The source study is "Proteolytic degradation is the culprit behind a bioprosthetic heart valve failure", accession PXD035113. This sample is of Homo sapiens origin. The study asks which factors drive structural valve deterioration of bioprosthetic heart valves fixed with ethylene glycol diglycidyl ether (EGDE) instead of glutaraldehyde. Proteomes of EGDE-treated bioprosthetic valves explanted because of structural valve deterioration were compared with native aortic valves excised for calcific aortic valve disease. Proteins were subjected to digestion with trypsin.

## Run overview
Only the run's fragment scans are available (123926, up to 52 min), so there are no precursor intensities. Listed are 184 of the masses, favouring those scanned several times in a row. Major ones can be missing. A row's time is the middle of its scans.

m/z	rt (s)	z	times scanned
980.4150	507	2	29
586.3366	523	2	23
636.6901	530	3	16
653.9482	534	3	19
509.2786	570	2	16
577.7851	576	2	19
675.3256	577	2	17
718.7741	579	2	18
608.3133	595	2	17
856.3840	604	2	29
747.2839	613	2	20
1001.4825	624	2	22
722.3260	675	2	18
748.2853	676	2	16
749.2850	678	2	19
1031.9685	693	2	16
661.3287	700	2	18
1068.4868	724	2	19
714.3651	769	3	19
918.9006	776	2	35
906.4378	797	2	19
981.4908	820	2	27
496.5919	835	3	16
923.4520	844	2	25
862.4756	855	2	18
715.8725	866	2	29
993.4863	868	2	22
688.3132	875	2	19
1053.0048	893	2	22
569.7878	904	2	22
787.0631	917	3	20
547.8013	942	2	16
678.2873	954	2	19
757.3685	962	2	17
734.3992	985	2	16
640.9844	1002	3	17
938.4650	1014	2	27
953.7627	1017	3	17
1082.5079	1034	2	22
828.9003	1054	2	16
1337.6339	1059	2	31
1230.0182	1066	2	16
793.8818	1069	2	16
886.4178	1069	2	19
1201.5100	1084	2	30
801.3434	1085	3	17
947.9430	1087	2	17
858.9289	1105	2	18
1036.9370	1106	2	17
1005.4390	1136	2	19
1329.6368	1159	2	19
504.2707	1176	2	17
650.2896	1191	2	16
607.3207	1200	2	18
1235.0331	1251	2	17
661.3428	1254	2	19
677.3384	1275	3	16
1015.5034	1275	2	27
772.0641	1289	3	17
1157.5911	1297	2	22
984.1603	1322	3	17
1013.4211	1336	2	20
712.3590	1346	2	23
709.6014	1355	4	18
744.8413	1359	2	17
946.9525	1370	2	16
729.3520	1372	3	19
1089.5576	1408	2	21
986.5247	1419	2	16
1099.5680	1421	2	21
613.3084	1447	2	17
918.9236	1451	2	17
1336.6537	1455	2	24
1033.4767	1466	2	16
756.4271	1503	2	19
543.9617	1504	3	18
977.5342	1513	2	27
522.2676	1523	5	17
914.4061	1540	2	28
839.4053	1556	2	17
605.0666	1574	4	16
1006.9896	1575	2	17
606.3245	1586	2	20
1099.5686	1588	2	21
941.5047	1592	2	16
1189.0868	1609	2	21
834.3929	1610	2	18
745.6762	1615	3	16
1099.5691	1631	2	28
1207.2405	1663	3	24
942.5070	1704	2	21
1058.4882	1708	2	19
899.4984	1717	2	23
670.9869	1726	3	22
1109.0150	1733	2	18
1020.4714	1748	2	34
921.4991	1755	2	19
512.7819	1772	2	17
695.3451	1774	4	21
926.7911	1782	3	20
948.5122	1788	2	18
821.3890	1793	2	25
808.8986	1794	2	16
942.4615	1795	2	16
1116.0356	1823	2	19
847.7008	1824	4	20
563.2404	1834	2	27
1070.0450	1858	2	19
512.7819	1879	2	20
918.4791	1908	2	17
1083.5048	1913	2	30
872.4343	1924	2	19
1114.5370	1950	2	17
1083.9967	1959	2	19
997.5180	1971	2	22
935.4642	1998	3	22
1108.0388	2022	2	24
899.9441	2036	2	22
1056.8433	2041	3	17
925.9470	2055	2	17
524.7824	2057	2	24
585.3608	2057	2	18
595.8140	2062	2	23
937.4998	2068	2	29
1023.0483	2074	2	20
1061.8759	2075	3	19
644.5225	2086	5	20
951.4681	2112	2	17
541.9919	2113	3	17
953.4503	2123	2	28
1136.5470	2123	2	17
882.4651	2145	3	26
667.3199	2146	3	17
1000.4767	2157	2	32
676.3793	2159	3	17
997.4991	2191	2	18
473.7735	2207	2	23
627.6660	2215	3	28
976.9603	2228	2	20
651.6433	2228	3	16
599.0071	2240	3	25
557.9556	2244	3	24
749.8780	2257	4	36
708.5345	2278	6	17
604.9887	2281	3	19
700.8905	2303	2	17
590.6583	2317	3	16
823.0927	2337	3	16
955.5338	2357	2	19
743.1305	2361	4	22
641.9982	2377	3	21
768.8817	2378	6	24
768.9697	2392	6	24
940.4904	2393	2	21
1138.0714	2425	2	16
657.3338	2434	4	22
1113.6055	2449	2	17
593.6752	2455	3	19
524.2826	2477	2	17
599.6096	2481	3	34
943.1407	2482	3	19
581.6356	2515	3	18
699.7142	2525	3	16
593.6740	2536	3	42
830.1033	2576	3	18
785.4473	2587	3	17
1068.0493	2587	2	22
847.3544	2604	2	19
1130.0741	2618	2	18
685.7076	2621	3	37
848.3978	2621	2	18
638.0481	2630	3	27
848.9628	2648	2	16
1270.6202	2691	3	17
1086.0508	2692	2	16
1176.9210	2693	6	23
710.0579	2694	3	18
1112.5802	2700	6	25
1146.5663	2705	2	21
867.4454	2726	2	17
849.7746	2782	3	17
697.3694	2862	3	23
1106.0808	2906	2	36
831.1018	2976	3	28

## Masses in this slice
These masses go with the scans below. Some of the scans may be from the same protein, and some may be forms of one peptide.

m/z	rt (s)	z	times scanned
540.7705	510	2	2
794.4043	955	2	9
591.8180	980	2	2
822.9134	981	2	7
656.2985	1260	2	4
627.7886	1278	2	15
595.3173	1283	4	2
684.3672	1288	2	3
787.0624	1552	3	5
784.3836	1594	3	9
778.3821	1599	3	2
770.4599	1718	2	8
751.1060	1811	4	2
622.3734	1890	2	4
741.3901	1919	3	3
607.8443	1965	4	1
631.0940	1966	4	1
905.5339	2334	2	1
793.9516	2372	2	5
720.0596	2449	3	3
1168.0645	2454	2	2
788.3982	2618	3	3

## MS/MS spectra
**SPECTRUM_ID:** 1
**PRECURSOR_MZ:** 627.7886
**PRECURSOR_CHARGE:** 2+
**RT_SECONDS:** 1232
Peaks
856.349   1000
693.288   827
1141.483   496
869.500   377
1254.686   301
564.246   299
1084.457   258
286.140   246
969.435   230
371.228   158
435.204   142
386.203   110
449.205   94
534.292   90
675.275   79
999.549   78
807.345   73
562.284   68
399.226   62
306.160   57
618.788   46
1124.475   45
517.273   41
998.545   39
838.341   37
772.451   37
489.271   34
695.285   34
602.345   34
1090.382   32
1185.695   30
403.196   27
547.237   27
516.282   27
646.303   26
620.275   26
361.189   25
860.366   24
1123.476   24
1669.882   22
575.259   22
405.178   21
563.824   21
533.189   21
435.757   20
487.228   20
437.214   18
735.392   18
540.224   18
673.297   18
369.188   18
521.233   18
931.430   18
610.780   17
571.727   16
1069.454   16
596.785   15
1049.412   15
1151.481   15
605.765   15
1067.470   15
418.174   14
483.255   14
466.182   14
Interpreted peaks:
ion	m/z
y2 +MR	306.160
y3 +E	435.204
y4 +E	564.246
y5 +E	693.288
y6 +Y	856.349
y7 +L	969.435
y8 +D	1084.457
y9 +G	1141.483
b3 +LGD	286.140
b4 +L	399.226
b5 +Y	562.284
y3-NH3	418.174
y5-H2O	675.275
y6-H2O	838.341
y9-H2O	1123.476
a4	371.228
a5	534.292
precursor-H2O++	618.788
int GDLY	449.205
Proposed sequence: LGDLYEEEMR
Est. probability: 0.99
Protein: Vimentin (VIM, P08670)
Likely co-fragmented peptide: AGKEPGLQIWR (2+, m/z 627.85): b4 386.203, b5 483.255, y4 602.345, y6 772.451, y7 869.500, y8 998.545

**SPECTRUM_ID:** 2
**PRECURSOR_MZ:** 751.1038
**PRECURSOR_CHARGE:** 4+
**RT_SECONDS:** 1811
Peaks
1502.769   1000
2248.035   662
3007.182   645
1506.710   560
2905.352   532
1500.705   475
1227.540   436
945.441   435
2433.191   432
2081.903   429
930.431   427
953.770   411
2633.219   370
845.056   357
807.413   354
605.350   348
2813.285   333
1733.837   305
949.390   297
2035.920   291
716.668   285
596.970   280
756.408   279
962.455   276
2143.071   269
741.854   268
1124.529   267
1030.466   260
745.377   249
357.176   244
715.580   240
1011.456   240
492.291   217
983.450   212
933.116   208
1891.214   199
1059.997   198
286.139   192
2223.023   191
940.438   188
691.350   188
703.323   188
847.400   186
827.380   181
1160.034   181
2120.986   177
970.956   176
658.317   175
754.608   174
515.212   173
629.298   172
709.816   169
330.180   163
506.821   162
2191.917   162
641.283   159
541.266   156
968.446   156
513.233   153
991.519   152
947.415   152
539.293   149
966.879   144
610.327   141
Interpreted peaks: nothing assigned
Proposed sequence: no confident match

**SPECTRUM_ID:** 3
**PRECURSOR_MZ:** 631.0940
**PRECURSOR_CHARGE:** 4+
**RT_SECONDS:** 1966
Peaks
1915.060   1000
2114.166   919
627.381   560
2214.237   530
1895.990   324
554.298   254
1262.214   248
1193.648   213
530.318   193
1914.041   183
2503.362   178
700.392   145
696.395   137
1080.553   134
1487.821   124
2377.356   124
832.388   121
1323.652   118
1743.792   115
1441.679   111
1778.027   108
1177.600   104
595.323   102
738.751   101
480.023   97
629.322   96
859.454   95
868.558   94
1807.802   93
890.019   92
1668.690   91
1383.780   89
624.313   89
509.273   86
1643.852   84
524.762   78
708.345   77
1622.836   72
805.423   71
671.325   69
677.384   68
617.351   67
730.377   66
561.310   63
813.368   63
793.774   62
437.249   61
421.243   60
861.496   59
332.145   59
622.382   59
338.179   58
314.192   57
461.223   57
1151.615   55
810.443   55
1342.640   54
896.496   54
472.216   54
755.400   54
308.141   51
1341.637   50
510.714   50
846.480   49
Interpreted peaks:
ion	m/z
y5	627.381
y5++	314.192
y7 +LK	868.558
y10++ +DFL	622.382
y15	1778.027
y16 +H	1915.060
y19 +VSI	2214.237
y19+++	738.751
int VSIH	437.249
Proposed sequence: GSYVSIHSSGFRDFLLKPELLR
Est. probability: 0.90
Protein: Spliceosome RNA helicase DDX39B (DDX39B, Q13838) (or a close relative)

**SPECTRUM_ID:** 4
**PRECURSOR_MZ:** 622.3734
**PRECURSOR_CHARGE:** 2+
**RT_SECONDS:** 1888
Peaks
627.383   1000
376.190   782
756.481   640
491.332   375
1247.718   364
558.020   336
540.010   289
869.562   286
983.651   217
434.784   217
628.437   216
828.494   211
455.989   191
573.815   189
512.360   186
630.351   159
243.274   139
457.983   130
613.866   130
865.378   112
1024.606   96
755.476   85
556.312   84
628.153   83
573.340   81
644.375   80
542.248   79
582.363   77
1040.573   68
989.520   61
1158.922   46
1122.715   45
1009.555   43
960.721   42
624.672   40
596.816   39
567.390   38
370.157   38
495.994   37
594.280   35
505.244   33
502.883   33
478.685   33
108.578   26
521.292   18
Interpreted peaks:
ion	m/z
y5	627.383
y6 +K	755.476
y7++ +L	434.784
y8++ +L	491.332
b3 +DFL	376.190
precursor-NH3++	613.866
Proposed sequence: DFLLKPELLR
Est. probability: 0.90
Protein: Spliceosome RNA helicase DDX39B (DDX39B, Q13838) (or a close relative)

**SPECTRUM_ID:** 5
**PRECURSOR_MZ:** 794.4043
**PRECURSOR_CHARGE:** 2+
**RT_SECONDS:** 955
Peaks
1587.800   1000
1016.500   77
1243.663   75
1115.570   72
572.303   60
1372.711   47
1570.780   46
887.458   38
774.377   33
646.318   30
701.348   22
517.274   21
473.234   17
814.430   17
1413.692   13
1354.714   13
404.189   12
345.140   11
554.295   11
Interpreted peaks:
ion	m/z
y3 +NDR	404.189
y4 +L	517.274
y5 +E	646.318
y6 +Q	774.377
y7 +L	887.458
y8 +E	1016.500
y9 +V	1115.570
y10 +K	1243.663
y11 +E	1372.711
b3 +TNE	345.140
b4 +K	473.234
b5 +V	572.303
b6 +E	701.348
b7 +L	814.430
b12	1413.692
b5-H2O	554.295
precursor	1587.800
Proposed sequence: TNEKVELQELNDR
Est. probability: 0.99
Protein: Vimentin (VIM, P08670) (or a close relative)

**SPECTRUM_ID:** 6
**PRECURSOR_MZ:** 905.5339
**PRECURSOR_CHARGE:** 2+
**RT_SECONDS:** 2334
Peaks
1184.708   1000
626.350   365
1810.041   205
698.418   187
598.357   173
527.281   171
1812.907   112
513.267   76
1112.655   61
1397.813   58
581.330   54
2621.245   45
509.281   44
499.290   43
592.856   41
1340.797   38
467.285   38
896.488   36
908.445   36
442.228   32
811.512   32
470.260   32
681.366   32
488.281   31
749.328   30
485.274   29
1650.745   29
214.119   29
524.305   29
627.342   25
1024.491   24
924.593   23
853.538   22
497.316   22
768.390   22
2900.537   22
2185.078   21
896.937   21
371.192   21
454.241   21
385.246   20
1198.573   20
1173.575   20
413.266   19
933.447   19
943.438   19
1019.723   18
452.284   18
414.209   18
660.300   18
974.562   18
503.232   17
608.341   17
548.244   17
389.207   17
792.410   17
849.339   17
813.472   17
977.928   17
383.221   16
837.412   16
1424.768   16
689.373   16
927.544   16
Interpreted peaks:
ion	m/z
y3 +NQK	389.207
y4 +V	488.281
y6 +PL	698.418
y7 +L	811.512
y8 +L	924.593
y10 +PY	1184.708
y10++	592.856
y12 +GV	1340.797
y13 +G	1397.813
y15++ +EV	813.472
b5	470.260
b6 +G	527.281
b7 +V	626.350
b11	1112.655
b6-H2O	509.281
b7-H2O	608.341
a6	499.290
a7	598.357
precursor	1810.041
int VN	214.119
Proposed sequence: IAEVGGVPYLLPLVNQK
Est. probability: 0.90
Protein: Ester hydrolase C11orf54 (C11orf54, Q9H0W9)

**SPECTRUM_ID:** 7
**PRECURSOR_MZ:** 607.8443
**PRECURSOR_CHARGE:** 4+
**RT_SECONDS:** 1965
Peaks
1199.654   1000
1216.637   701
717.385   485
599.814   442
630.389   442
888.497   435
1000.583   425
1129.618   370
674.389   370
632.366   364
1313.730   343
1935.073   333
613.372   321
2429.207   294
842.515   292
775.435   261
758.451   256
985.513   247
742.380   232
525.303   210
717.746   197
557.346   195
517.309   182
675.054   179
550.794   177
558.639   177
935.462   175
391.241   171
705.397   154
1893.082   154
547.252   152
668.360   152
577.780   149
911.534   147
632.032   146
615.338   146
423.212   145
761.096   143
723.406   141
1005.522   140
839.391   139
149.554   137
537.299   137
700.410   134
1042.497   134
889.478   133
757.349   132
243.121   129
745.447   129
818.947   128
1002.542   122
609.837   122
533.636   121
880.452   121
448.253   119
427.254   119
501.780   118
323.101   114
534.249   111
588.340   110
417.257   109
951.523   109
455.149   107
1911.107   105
Interpreted peaks:
ion	m/z
y5	517.309
y6 +L	630.389
y7 +Q	758.451
y9 +LE	1000.583
y10 +E	1129.618
y12 +LA	1313.730
b20+++	761.096
y6-NH3	613.372
b12-H2O++	705.397
b16-H2O	1893.082
Proposed sequence: FLEQQNKILLAELEQLKGQGK via the M+1 peak
Est. probability: 0.45
Other contenders: FLEQQN[+0.9840]KILLAELEQLKGQGK (0.25); FLEQQ[+0.9840]NKILLAELEQLKGQGK (0.10); FLEQ[+0.9840]QNKILLAELEQLKGQGK (0.05)
Protein: Vimentin (VIM, P08670)

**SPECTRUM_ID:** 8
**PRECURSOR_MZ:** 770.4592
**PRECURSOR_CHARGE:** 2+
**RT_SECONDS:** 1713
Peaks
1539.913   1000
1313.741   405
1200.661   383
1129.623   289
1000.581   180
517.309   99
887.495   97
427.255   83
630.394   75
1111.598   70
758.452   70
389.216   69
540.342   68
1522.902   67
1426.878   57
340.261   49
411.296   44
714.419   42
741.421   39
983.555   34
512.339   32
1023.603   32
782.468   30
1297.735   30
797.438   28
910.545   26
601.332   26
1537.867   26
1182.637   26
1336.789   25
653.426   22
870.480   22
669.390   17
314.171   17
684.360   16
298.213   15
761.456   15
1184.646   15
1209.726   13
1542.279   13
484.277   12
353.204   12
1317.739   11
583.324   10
Interpreted peaks:
ion	m/z
y4	389.216
y5 +K	517.309
y6 +L	630.394
y7 +Q	758.452
y8 +E	887.495
y9 +L	1000.581
y10 +E	1129.623
y11 +A	1200.661
y12 +L	1313.741
b3 +ILL	340.261
b4 +A	411.296
b5 +E	540.342
b6 +L	653.426
b7 +E	782.468
b9 +QL	1023.603
b12 +KGQ	1336.789
y7-NH3	741.421
y8-NH3	870.480
y9-NH3	983.555
y10-H2O	1111.598
y11-H2O	1182.637
precursor-H2O++	761.456
precursor	1539.913
int LLA	298.213
int LAE	314.171
int LLAE	427.255
int LEQL	484.277
Proposed sequence: ILLAELEQLKGQGK
Est. probability: 0.99
Protein: Vimentin (VIM, P08670)

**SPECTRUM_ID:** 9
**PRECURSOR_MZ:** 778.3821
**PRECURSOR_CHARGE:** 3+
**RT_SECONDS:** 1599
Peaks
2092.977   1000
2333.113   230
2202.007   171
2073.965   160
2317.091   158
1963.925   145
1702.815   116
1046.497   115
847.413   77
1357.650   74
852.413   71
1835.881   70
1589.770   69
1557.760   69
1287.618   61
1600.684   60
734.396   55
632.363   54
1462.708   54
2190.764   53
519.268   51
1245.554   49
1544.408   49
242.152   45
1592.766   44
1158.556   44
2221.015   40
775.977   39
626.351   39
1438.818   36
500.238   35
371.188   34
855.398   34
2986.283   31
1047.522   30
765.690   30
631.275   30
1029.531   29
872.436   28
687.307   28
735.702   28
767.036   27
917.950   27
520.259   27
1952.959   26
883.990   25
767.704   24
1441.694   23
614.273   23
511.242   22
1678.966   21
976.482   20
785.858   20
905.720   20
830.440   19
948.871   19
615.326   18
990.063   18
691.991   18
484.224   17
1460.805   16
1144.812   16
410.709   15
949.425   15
Interpreted peaks:
ion	m/z
y4	519.268
y5 +L	632.363
y8 +ENT	976.482
y9 +A	1047.522
y13	1589.770
y17++	1046.497
b2 +LQ	242.152
b3 +E	371.188
b4 +E	500.238
b5 +M	631.275
b11	1357.650
y5-NH3	615.326
y9-H2O	1029.531
y10-H2O	1158.556
y11-H2O	1287.618
y17-H2O	2073.965
y18-H2O	2202.007
b7-NH3	855.398
precursor	2333.113
Proposed sequence: LQEEMLQREEAENTLQS[-18.0106]FR
Est. probability: 0.80
Other contenders: other (0.20)
Protein: Vimentin (VIM, P08670), if the peptide is right

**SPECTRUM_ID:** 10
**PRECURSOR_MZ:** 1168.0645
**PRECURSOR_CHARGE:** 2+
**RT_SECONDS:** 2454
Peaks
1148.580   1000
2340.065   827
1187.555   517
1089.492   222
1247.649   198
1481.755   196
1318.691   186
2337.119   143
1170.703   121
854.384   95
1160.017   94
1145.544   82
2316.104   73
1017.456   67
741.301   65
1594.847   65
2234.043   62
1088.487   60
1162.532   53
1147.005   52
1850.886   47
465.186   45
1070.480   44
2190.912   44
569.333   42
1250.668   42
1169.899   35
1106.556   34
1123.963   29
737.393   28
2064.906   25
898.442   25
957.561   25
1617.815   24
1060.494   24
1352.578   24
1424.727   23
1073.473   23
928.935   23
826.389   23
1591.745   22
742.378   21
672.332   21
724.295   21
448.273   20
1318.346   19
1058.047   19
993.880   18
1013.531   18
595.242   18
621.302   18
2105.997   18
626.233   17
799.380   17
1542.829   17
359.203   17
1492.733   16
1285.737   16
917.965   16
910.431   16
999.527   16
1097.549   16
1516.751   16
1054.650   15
Interpreted peaks:
ion	m/z
y4	448.273
y7 +GTM	737.393
y10 +PWQ	1148.580
y11 +V	1247.649
y12 +A	1318.691
y13 +Y	1481.755
y14 +I	1594.847
b6	741.301
b7 +I	854.384
b8 +Y	1017.456
b9 +A	1088.487
b10 +V	1187.555
b5-H2O	595.242
b9-H2O	1070.480
a7	826.389
a9	1060.494
Proposed sequence: AFC[+57.0215]SFQIYAVPWQGTMTLSK
Est. probability: 0.90
Protein: Cystatin-C (CST3, P01034)

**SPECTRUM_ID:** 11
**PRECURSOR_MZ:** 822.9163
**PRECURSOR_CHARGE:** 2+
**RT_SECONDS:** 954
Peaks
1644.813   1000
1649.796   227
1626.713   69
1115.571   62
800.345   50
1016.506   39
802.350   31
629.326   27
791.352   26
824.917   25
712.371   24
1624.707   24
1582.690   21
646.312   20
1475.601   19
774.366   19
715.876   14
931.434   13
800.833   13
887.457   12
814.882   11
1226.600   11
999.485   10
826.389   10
Interpreted peaks:
ion	m/z
y5	646.312
y6 +Q	774.366
y7 +L	887.457
y8 +E	1016.506
y9 +V	1115.571
b5	629.326
y8-NH3	999.485
precursor	1644.813
Proposed sequence: [+57.0215]-TNEKVELQELNDR
Est. probability: 0.25
Other contenders: TNEK[+57.0215]VELQELNDR (0.10); TNE[+57.0215]KVELQELNDR (0.05); other (0.60)
Same sequence; the site is what is uncertain.
Protein: Vimentin (VIM, P08670) (or a close relative), if the peptide is right

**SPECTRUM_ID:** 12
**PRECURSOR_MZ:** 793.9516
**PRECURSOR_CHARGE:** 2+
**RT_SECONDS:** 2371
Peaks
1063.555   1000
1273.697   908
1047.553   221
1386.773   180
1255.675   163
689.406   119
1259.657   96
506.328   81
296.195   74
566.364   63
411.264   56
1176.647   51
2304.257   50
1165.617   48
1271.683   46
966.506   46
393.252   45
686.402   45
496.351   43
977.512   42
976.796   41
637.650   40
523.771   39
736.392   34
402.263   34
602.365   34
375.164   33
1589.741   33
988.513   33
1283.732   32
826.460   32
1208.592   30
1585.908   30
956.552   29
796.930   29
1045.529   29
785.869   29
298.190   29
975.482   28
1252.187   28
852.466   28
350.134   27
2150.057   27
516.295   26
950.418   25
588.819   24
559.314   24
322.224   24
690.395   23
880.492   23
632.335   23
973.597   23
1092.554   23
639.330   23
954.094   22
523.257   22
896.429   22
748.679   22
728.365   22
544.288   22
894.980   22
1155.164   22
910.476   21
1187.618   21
Interpreted peaks: nothing assigned
Proposed sequence: unidentified

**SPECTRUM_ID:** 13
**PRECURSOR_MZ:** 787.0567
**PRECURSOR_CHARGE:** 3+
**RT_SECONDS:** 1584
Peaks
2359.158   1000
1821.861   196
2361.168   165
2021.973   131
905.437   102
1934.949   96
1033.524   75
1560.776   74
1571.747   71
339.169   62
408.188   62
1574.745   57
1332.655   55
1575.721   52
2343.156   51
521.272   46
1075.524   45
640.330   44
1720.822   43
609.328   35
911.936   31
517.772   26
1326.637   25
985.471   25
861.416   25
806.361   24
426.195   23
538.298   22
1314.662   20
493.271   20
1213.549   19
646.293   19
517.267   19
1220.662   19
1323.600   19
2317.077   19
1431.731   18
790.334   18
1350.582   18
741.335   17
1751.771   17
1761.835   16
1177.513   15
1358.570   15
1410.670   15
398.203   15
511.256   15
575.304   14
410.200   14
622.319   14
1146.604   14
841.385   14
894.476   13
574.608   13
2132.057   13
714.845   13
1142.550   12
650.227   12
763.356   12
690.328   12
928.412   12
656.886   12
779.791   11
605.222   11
Interpreted peaks: nothing assigned
Proposed sequence: not identified

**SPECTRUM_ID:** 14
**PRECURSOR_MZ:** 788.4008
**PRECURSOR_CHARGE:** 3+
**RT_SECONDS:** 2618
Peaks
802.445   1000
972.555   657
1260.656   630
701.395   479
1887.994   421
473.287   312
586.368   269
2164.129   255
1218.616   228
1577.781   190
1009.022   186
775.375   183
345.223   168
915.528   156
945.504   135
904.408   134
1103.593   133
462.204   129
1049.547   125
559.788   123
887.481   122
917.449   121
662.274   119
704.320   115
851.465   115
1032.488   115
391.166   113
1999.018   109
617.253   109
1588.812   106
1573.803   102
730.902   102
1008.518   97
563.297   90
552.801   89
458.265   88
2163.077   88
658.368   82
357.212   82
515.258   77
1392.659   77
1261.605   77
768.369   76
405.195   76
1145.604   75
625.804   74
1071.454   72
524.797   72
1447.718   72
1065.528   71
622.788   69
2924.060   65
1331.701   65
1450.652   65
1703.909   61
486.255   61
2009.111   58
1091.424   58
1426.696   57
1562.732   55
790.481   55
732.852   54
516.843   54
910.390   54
Interpreted peaks: nothing assigned
Proposed sequence: no reliable match

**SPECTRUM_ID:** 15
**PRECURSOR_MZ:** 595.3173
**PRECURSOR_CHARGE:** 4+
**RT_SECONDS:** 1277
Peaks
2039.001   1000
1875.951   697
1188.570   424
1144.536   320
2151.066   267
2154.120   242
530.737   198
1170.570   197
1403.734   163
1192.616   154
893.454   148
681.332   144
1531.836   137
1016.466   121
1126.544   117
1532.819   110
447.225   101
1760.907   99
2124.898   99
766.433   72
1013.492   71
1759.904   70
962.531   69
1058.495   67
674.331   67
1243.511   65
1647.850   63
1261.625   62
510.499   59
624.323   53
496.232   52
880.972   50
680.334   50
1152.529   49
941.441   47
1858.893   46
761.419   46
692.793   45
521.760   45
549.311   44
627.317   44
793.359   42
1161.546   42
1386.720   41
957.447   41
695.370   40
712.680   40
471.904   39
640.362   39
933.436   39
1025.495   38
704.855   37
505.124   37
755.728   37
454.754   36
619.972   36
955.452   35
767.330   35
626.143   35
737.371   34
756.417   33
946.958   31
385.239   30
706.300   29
Interpreted peaks:
ion	m/z
y8	893.454
y8++	447.225
y12++	624.323
y13 +R	1403.734
y14 +K	1531.836
y14++	766.433
y16 +NN[+0.9840]	1760.907
y16++	880.972
y17 +D	1875.951
y18 +Y	2039.001
y18+++	680.334
y20+++ +LI	755.728
y13-NH3	1386.720
y17-NH3	1858.893
Proposed sequence: LLIYDNN[+0.9840]KRPSGIPDRFSGSK
Est. probability: 0.70
Other contenders: LLIYDN[+0.9840]NKRPSGIPDRFSGSK (0.15)
Same sequence; the site is what is uncertain.
Protein: Immunoglobulin lambda variable 1-51 (IGLV1-51, P01701)

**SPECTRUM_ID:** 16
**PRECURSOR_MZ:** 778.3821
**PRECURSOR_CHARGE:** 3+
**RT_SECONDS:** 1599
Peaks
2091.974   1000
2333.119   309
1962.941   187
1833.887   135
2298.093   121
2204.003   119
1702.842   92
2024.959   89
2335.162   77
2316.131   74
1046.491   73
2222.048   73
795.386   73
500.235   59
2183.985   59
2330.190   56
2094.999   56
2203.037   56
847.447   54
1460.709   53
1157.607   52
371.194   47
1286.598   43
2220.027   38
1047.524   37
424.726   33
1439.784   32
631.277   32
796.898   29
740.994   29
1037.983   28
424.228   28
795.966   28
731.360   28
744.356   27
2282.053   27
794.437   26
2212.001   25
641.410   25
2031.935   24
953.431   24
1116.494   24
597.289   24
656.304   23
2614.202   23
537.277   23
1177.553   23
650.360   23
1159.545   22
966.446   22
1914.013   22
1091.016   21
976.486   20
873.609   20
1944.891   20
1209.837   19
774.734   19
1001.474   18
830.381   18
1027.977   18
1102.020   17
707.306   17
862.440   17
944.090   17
Interpreted peaks:
ion	m/z
y4	537.277
y5 +L	650.360
y7 +NT[-18.0106]	847.447
y7++	424.228
y8 +E	976.486
y9 +A	1047.524
y12++ +REE	731.360
y13++ +Q	795.386
y14 +L	1702.842
y15 +M	1833.887
y16 +E	1962.941
y17 +E	2091.974
y17++	1046.491
y18 +Q	2220.027
b3 +LQE	371.194
b4 +E	500.235
b5 +M	631.277
b6 +L	744.356
b10	1286.598
y10-NH3	1159.545
y16-H2O	1944.891
y17-NH3++	1037.983
y18-NH3	2203.037
y18-NH3++	1102.020
precursor	2333.119
Proposed sequence: LQEEMLQREEAENT[-18.0106]LQSFR
Est. probability: 0.85
Other contenders: other (0.15)
Protein: Vimentin (VIM, P08670)

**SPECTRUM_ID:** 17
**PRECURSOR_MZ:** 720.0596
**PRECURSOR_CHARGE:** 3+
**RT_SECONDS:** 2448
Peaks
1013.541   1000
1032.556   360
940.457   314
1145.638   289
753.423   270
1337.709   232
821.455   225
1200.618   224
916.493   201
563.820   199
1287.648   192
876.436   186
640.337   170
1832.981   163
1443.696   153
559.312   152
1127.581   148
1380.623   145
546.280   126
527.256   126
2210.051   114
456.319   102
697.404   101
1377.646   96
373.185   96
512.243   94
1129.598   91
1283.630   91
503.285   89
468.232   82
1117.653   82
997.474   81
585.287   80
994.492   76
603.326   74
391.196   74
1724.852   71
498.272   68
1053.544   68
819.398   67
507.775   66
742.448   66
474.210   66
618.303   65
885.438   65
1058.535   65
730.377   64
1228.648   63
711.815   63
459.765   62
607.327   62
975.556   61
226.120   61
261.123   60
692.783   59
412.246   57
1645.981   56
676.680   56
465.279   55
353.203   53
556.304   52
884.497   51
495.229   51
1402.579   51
Interpreted peaks:
ion	m/z
y5	527.256
y6 +I	640.337
y7 +L	753.423
y8 +Y	916.493
y9 +P	1013.541
y10++ +L	563.820
y12 +PN	1337.709
b7	821.455
b8++ +P	459.765
b9 +N	1032.556
b10 +L	1145.638
y9-H2O++	498.272
b9-H2O++	507.775
int PY	261.123
Proposed sequence: FKLGLDFPNLPYLIDGAHK
Est. probability: 0.90
Protein: Glutathione S-transferase Mu 1 (GSTM1, P09488) (or a close relative)

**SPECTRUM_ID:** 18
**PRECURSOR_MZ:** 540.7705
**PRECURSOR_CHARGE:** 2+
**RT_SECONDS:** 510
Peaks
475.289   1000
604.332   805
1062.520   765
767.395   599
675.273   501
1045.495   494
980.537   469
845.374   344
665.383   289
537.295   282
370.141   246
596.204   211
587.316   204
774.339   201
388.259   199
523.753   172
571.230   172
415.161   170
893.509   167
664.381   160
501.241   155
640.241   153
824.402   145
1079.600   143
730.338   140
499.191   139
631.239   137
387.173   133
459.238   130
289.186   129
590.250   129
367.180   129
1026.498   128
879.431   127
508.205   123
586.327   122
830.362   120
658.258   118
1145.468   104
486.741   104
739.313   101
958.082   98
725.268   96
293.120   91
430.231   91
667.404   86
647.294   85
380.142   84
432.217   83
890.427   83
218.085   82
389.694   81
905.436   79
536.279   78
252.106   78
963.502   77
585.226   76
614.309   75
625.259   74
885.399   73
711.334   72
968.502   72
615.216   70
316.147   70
Interpreted peaks:
ion	m/z
y3 +AAK	289.186
y4 +V	388.259
y5 +S	475.289
y6 +E	604.332
y7 +Y	767.395
y6-H2O	586.327
b5-H2O	675.273
b6-H2O	774.339
b7-H2O	845.374
int QYES	508.205
Proposed sequence: [+57.0215]-QQYESVAAK
Est. probability: 0.65
Other contenders: other (0.35)
Protein: Vimentin (VIM, P08670), if the peptide is right

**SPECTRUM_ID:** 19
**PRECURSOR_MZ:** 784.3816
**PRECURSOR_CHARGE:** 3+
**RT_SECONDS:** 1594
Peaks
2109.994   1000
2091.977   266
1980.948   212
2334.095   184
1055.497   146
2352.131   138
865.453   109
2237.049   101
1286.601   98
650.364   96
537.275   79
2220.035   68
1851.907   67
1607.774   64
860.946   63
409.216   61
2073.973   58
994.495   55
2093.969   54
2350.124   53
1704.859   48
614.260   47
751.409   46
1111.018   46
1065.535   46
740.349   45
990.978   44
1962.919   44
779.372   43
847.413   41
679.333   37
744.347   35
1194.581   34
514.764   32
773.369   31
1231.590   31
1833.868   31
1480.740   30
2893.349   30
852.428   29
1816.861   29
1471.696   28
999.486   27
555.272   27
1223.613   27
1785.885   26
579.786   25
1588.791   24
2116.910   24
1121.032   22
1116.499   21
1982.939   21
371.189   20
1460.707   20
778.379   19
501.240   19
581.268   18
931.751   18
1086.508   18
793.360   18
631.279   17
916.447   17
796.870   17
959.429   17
Compared with scan 16, this peptide measures about 18.00 Da heavier. Shared peaks include that scan's b3, b5, b10, y4 and y5. Moved by the same mass: that scan's y7 to 865.453, y8 to 994.495, y9 to 1065.535, y15 to 1851.907, y16 to 1980.948.
Interpreted peaks:
ion	m/z
y3 +SFR	409.216
y4 +Q	537.275
y5 +L	650.364
y6 +T	751.409
y7 +N	865.453
y8 +E	994.495
y9 +A	1065.535
y10 +E	1194.581
y13 +QRE	1607.774
y14++ +L	860.946
y15 +M	1851.907
y16 +E	1980.948
y16++	990.978
y17 +E	2109.994
y17++	1055.497
b3 +LQE	371.189
b5 +EM	631.279
b8++ +LQR	514.764
b10 +EE	1286.601
b11++ +A	679.333
y14-NH3++	852.428
y15-H2O	1833.868
y16-H2O	1962.919
y17-H2O	2091.977
y18-H2O	2220.035
y18-NH3++	1111.018
b5-NH3	614.260
precursor-H2O+++	778.379
Proposed sequence: LQEEMLQREEAENTLQSFR
Est. probability: 0.99
Protein: Vimentin (VIM, P08670)

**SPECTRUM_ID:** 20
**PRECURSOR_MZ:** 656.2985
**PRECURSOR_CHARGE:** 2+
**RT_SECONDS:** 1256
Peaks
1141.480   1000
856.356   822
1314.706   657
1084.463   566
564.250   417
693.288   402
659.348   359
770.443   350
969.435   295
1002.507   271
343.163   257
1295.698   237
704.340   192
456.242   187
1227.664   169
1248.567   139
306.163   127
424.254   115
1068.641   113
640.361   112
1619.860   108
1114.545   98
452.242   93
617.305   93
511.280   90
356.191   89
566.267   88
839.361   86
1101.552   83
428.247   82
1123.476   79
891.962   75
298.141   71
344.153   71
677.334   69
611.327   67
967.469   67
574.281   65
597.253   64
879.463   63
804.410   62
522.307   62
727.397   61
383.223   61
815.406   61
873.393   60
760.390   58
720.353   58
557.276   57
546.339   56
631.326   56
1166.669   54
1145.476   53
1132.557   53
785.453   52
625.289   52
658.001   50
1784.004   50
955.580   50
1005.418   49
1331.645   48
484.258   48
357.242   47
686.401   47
Against scan 1, the neutral mass is about 57.02 Da heavier. Shared peaks include scan 1's y2, y4, y5, y6, y7, y8 and y9. Shifted by that mass: that scan's b3 to 343.163, b4 to 456.242.
Interpreted peaks:
ion	m/z
y2 +MR	306.163
y4 +EE	564.250
y5 +E	693.288
y6 +Y	856.356
y7 +L	969.435
y8 +D	1084.463
y9 +G	1141.480
b3 +[+57.0215]-LGD	343.163
b4 +L	456.242
y9-H2O	1123.476
Proposed sequence: [+57.0215]-LGDLYEEEMR
Est. probability: 0.75
Other contenders: other (0.25)
Protein: Vimentin (VIM, P08670), if the peptide is right

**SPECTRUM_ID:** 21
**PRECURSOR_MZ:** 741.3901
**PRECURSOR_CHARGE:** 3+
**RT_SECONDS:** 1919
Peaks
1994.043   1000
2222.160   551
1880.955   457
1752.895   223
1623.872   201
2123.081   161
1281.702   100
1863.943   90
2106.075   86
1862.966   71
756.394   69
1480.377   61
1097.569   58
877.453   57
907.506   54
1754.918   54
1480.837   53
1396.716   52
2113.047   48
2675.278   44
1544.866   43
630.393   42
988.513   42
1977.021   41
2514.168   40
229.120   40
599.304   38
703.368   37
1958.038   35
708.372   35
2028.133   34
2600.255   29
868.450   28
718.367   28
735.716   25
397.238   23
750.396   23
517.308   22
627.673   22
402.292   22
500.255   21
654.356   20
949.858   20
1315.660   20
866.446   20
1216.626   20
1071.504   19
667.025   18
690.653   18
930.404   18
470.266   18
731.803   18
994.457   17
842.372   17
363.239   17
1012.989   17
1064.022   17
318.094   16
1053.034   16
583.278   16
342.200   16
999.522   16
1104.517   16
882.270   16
Interpreted peaks:
ion	m/z
y4	517.308
y5 +I	630.393
y6++ +Y	397.238
y7 +N	907.506
y10 +RFA	1281.702
y11 +D	1396.716
y13 +LN	1623.872
y14 +E	1752.895
y15 +Q	1880.955
y16 +L	1994.043
y17 +E	2123.081
b2 +VE	229.120
b3 +L	342.200
b4 +Q	470.266
b5 +E	599.304
b9	1097.569
b11 +FA	1315.660
y14-NH3++	868.450
y15-H2O	1862.966
y15-NH3	1863.943
y16-NH3	1977.021
y16-H2O++	988.513
y17-NH3	2106.075
y17-H2O++	1053.034
precursor-NH3+++	735.716
precursor	2222.160
Proposed sequence: VELQELNDRFANYIDKVR
Est. probability: 0.99
Protein: Vimentin (VIM, P08670)

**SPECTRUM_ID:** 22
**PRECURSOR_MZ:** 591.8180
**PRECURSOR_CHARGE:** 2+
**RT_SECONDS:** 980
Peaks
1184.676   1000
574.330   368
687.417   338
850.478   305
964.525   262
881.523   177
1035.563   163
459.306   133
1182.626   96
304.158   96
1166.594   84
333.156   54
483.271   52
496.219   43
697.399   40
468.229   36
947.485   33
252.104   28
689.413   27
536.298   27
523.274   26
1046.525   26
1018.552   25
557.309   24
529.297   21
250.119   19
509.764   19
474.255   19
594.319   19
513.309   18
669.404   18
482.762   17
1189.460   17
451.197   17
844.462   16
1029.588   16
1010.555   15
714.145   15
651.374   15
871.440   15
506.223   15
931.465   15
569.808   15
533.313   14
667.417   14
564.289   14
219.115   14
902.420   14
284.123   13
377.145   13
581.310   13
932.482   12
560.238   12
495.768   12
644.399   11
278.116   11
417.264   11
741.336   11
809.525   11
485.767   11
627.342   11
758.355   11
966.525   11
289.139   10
Interpreted peaks:
ion	m/z
y3 +K[+57.0215]VR	459.306
y4 +D	574.330
y5 +I	687.417
y6 +Y	850.478
y7 +N	964.525
y7++	482.762
y8 +A	1035.563
b2 +FA	219.115
b3 +N	333.156
b4 +Y	496.219
y4-NH3	557.309
y5-H2O	669.404
y7-NH3	947.485
y7-NH3++	474.255
y8-NH3++	509.764
precursor	1182.626
int NY-CO	250.119
int NY	278.116
int NYID	506.223
Proposed sequence: FANYIDK[+57.0215]VR
Est. probability: 0.70
Other contenders: other (0.30)
Protein: Vimentin (VIM, P08670), if the peptide is right

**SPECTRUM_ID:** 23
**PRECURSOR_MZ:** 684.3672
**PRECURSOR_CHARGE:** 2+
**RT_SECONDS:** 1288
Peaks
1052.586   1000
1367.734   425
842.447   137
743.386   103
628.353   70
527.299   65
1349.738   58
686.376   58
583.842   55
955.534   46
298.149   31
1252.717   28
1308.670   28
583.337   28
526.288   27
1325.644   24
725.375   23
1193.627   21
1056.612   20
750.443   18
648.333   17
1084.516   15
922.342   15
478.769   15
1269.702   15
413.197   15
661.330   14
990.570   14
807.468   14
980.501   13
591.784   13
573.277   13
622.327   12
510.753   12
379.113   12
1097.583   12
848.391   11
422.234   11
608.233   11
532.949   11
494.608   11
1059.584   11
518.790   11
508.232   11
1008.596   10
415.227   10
Interpreted peaks:
ion	m/z
y4	527.299
y5 +T	628.353
y6 +D	743.386
y7 +V	842.447
y8 +L	955.534
y9 +P	1052.586
y10++ +L	583.337
y11 +S	1252.717
b4	413.197
b5 +L	526.288
b11	1193.627
y6-H2O	725.375
precursor	1367.734
Proposed sequence: DSLPLVDTHSKR
Est. probability: 0.99
Protein: Vimentin (VIM, P08670)

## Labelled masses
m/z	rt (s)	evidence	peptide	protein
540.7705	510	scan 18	[+57.0215]-QQYESVAAK (uncertain)	VIM, if the peptide is right
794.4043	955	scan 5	TNEKVELQELNDR	VIM (or a close relative)
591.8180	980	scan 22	FANYIDK[+57.0215]VR (uncertain)	VIM, if the peptide is right
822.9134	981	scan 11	[+57.0215]-TNEKVELQELNDR (only a guess)	VIM (or a close relative), if the peptide is right
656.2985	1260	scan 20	[+57.0215]-LGDLYEEEMR (uncertain)	VIM, if the peptide is right
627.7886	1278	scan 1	LGDLYEEEMR	VIM
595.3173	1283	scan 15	LLIYDNN[+0.9840]KRPSGIPDRFSGSK (site uncertain)	IGLV1-51
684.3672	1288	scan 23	DSLPLVDTHSKR	VIM
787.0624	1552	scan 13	unknown	-
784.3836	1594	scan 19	LQEEMLQREEAENTLQSFR	VIM
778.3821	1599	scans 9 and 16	LQEEMLQREEAENT[-18.0106]LQSFR	VIM
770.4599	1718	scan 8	ILLAELEQLKGQGK	VIM
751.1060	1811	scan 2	unknown	-
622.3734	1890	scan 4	DFLLKPELLR	DDX39B (or a close relative)
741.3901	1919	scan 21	VELQELNDRFANYIDKVR	VIM
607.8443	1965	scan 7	FLEQQNKILLAELEQLKGQGK via the M+1 peak (modification uncertain)	VIM
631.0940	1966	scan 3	GSYVSIHSSGFRDFLLKPELLR	DDX39B (or a close relative)
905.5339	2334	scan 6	IAEVGGVPYLLPLVNQK	C11orf54
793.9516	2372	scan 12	unknown	-
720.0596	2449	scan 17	FKLGLDFPNLPYLIDGAHK	GSTM1 (or a close relative)
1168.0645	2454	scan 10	AFC[+57.0215]SFQIYAVPWQGTMTLSK	CST3
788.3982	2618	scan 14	unknown	-

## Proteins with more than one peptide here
- Scans 1, 5, 7, 8, 16, 19, 21 and 23: 7 peptides of Vimentin (VIM, P08670). These scans cover residues 101-143, 146-155, 189-207 and 429-440 of its 466 residues. 1 of the peptides could also come from a close relative. Scans 9, 11, 18, 20 and 22 may belong here too.
- Scans 3 and 4: 2 peptides of Spliceosome RNA helicase DDX39B (DDX39B, Q13838). These scans cover residues 37-58 of its 428 residues. Each could also come from a close relative.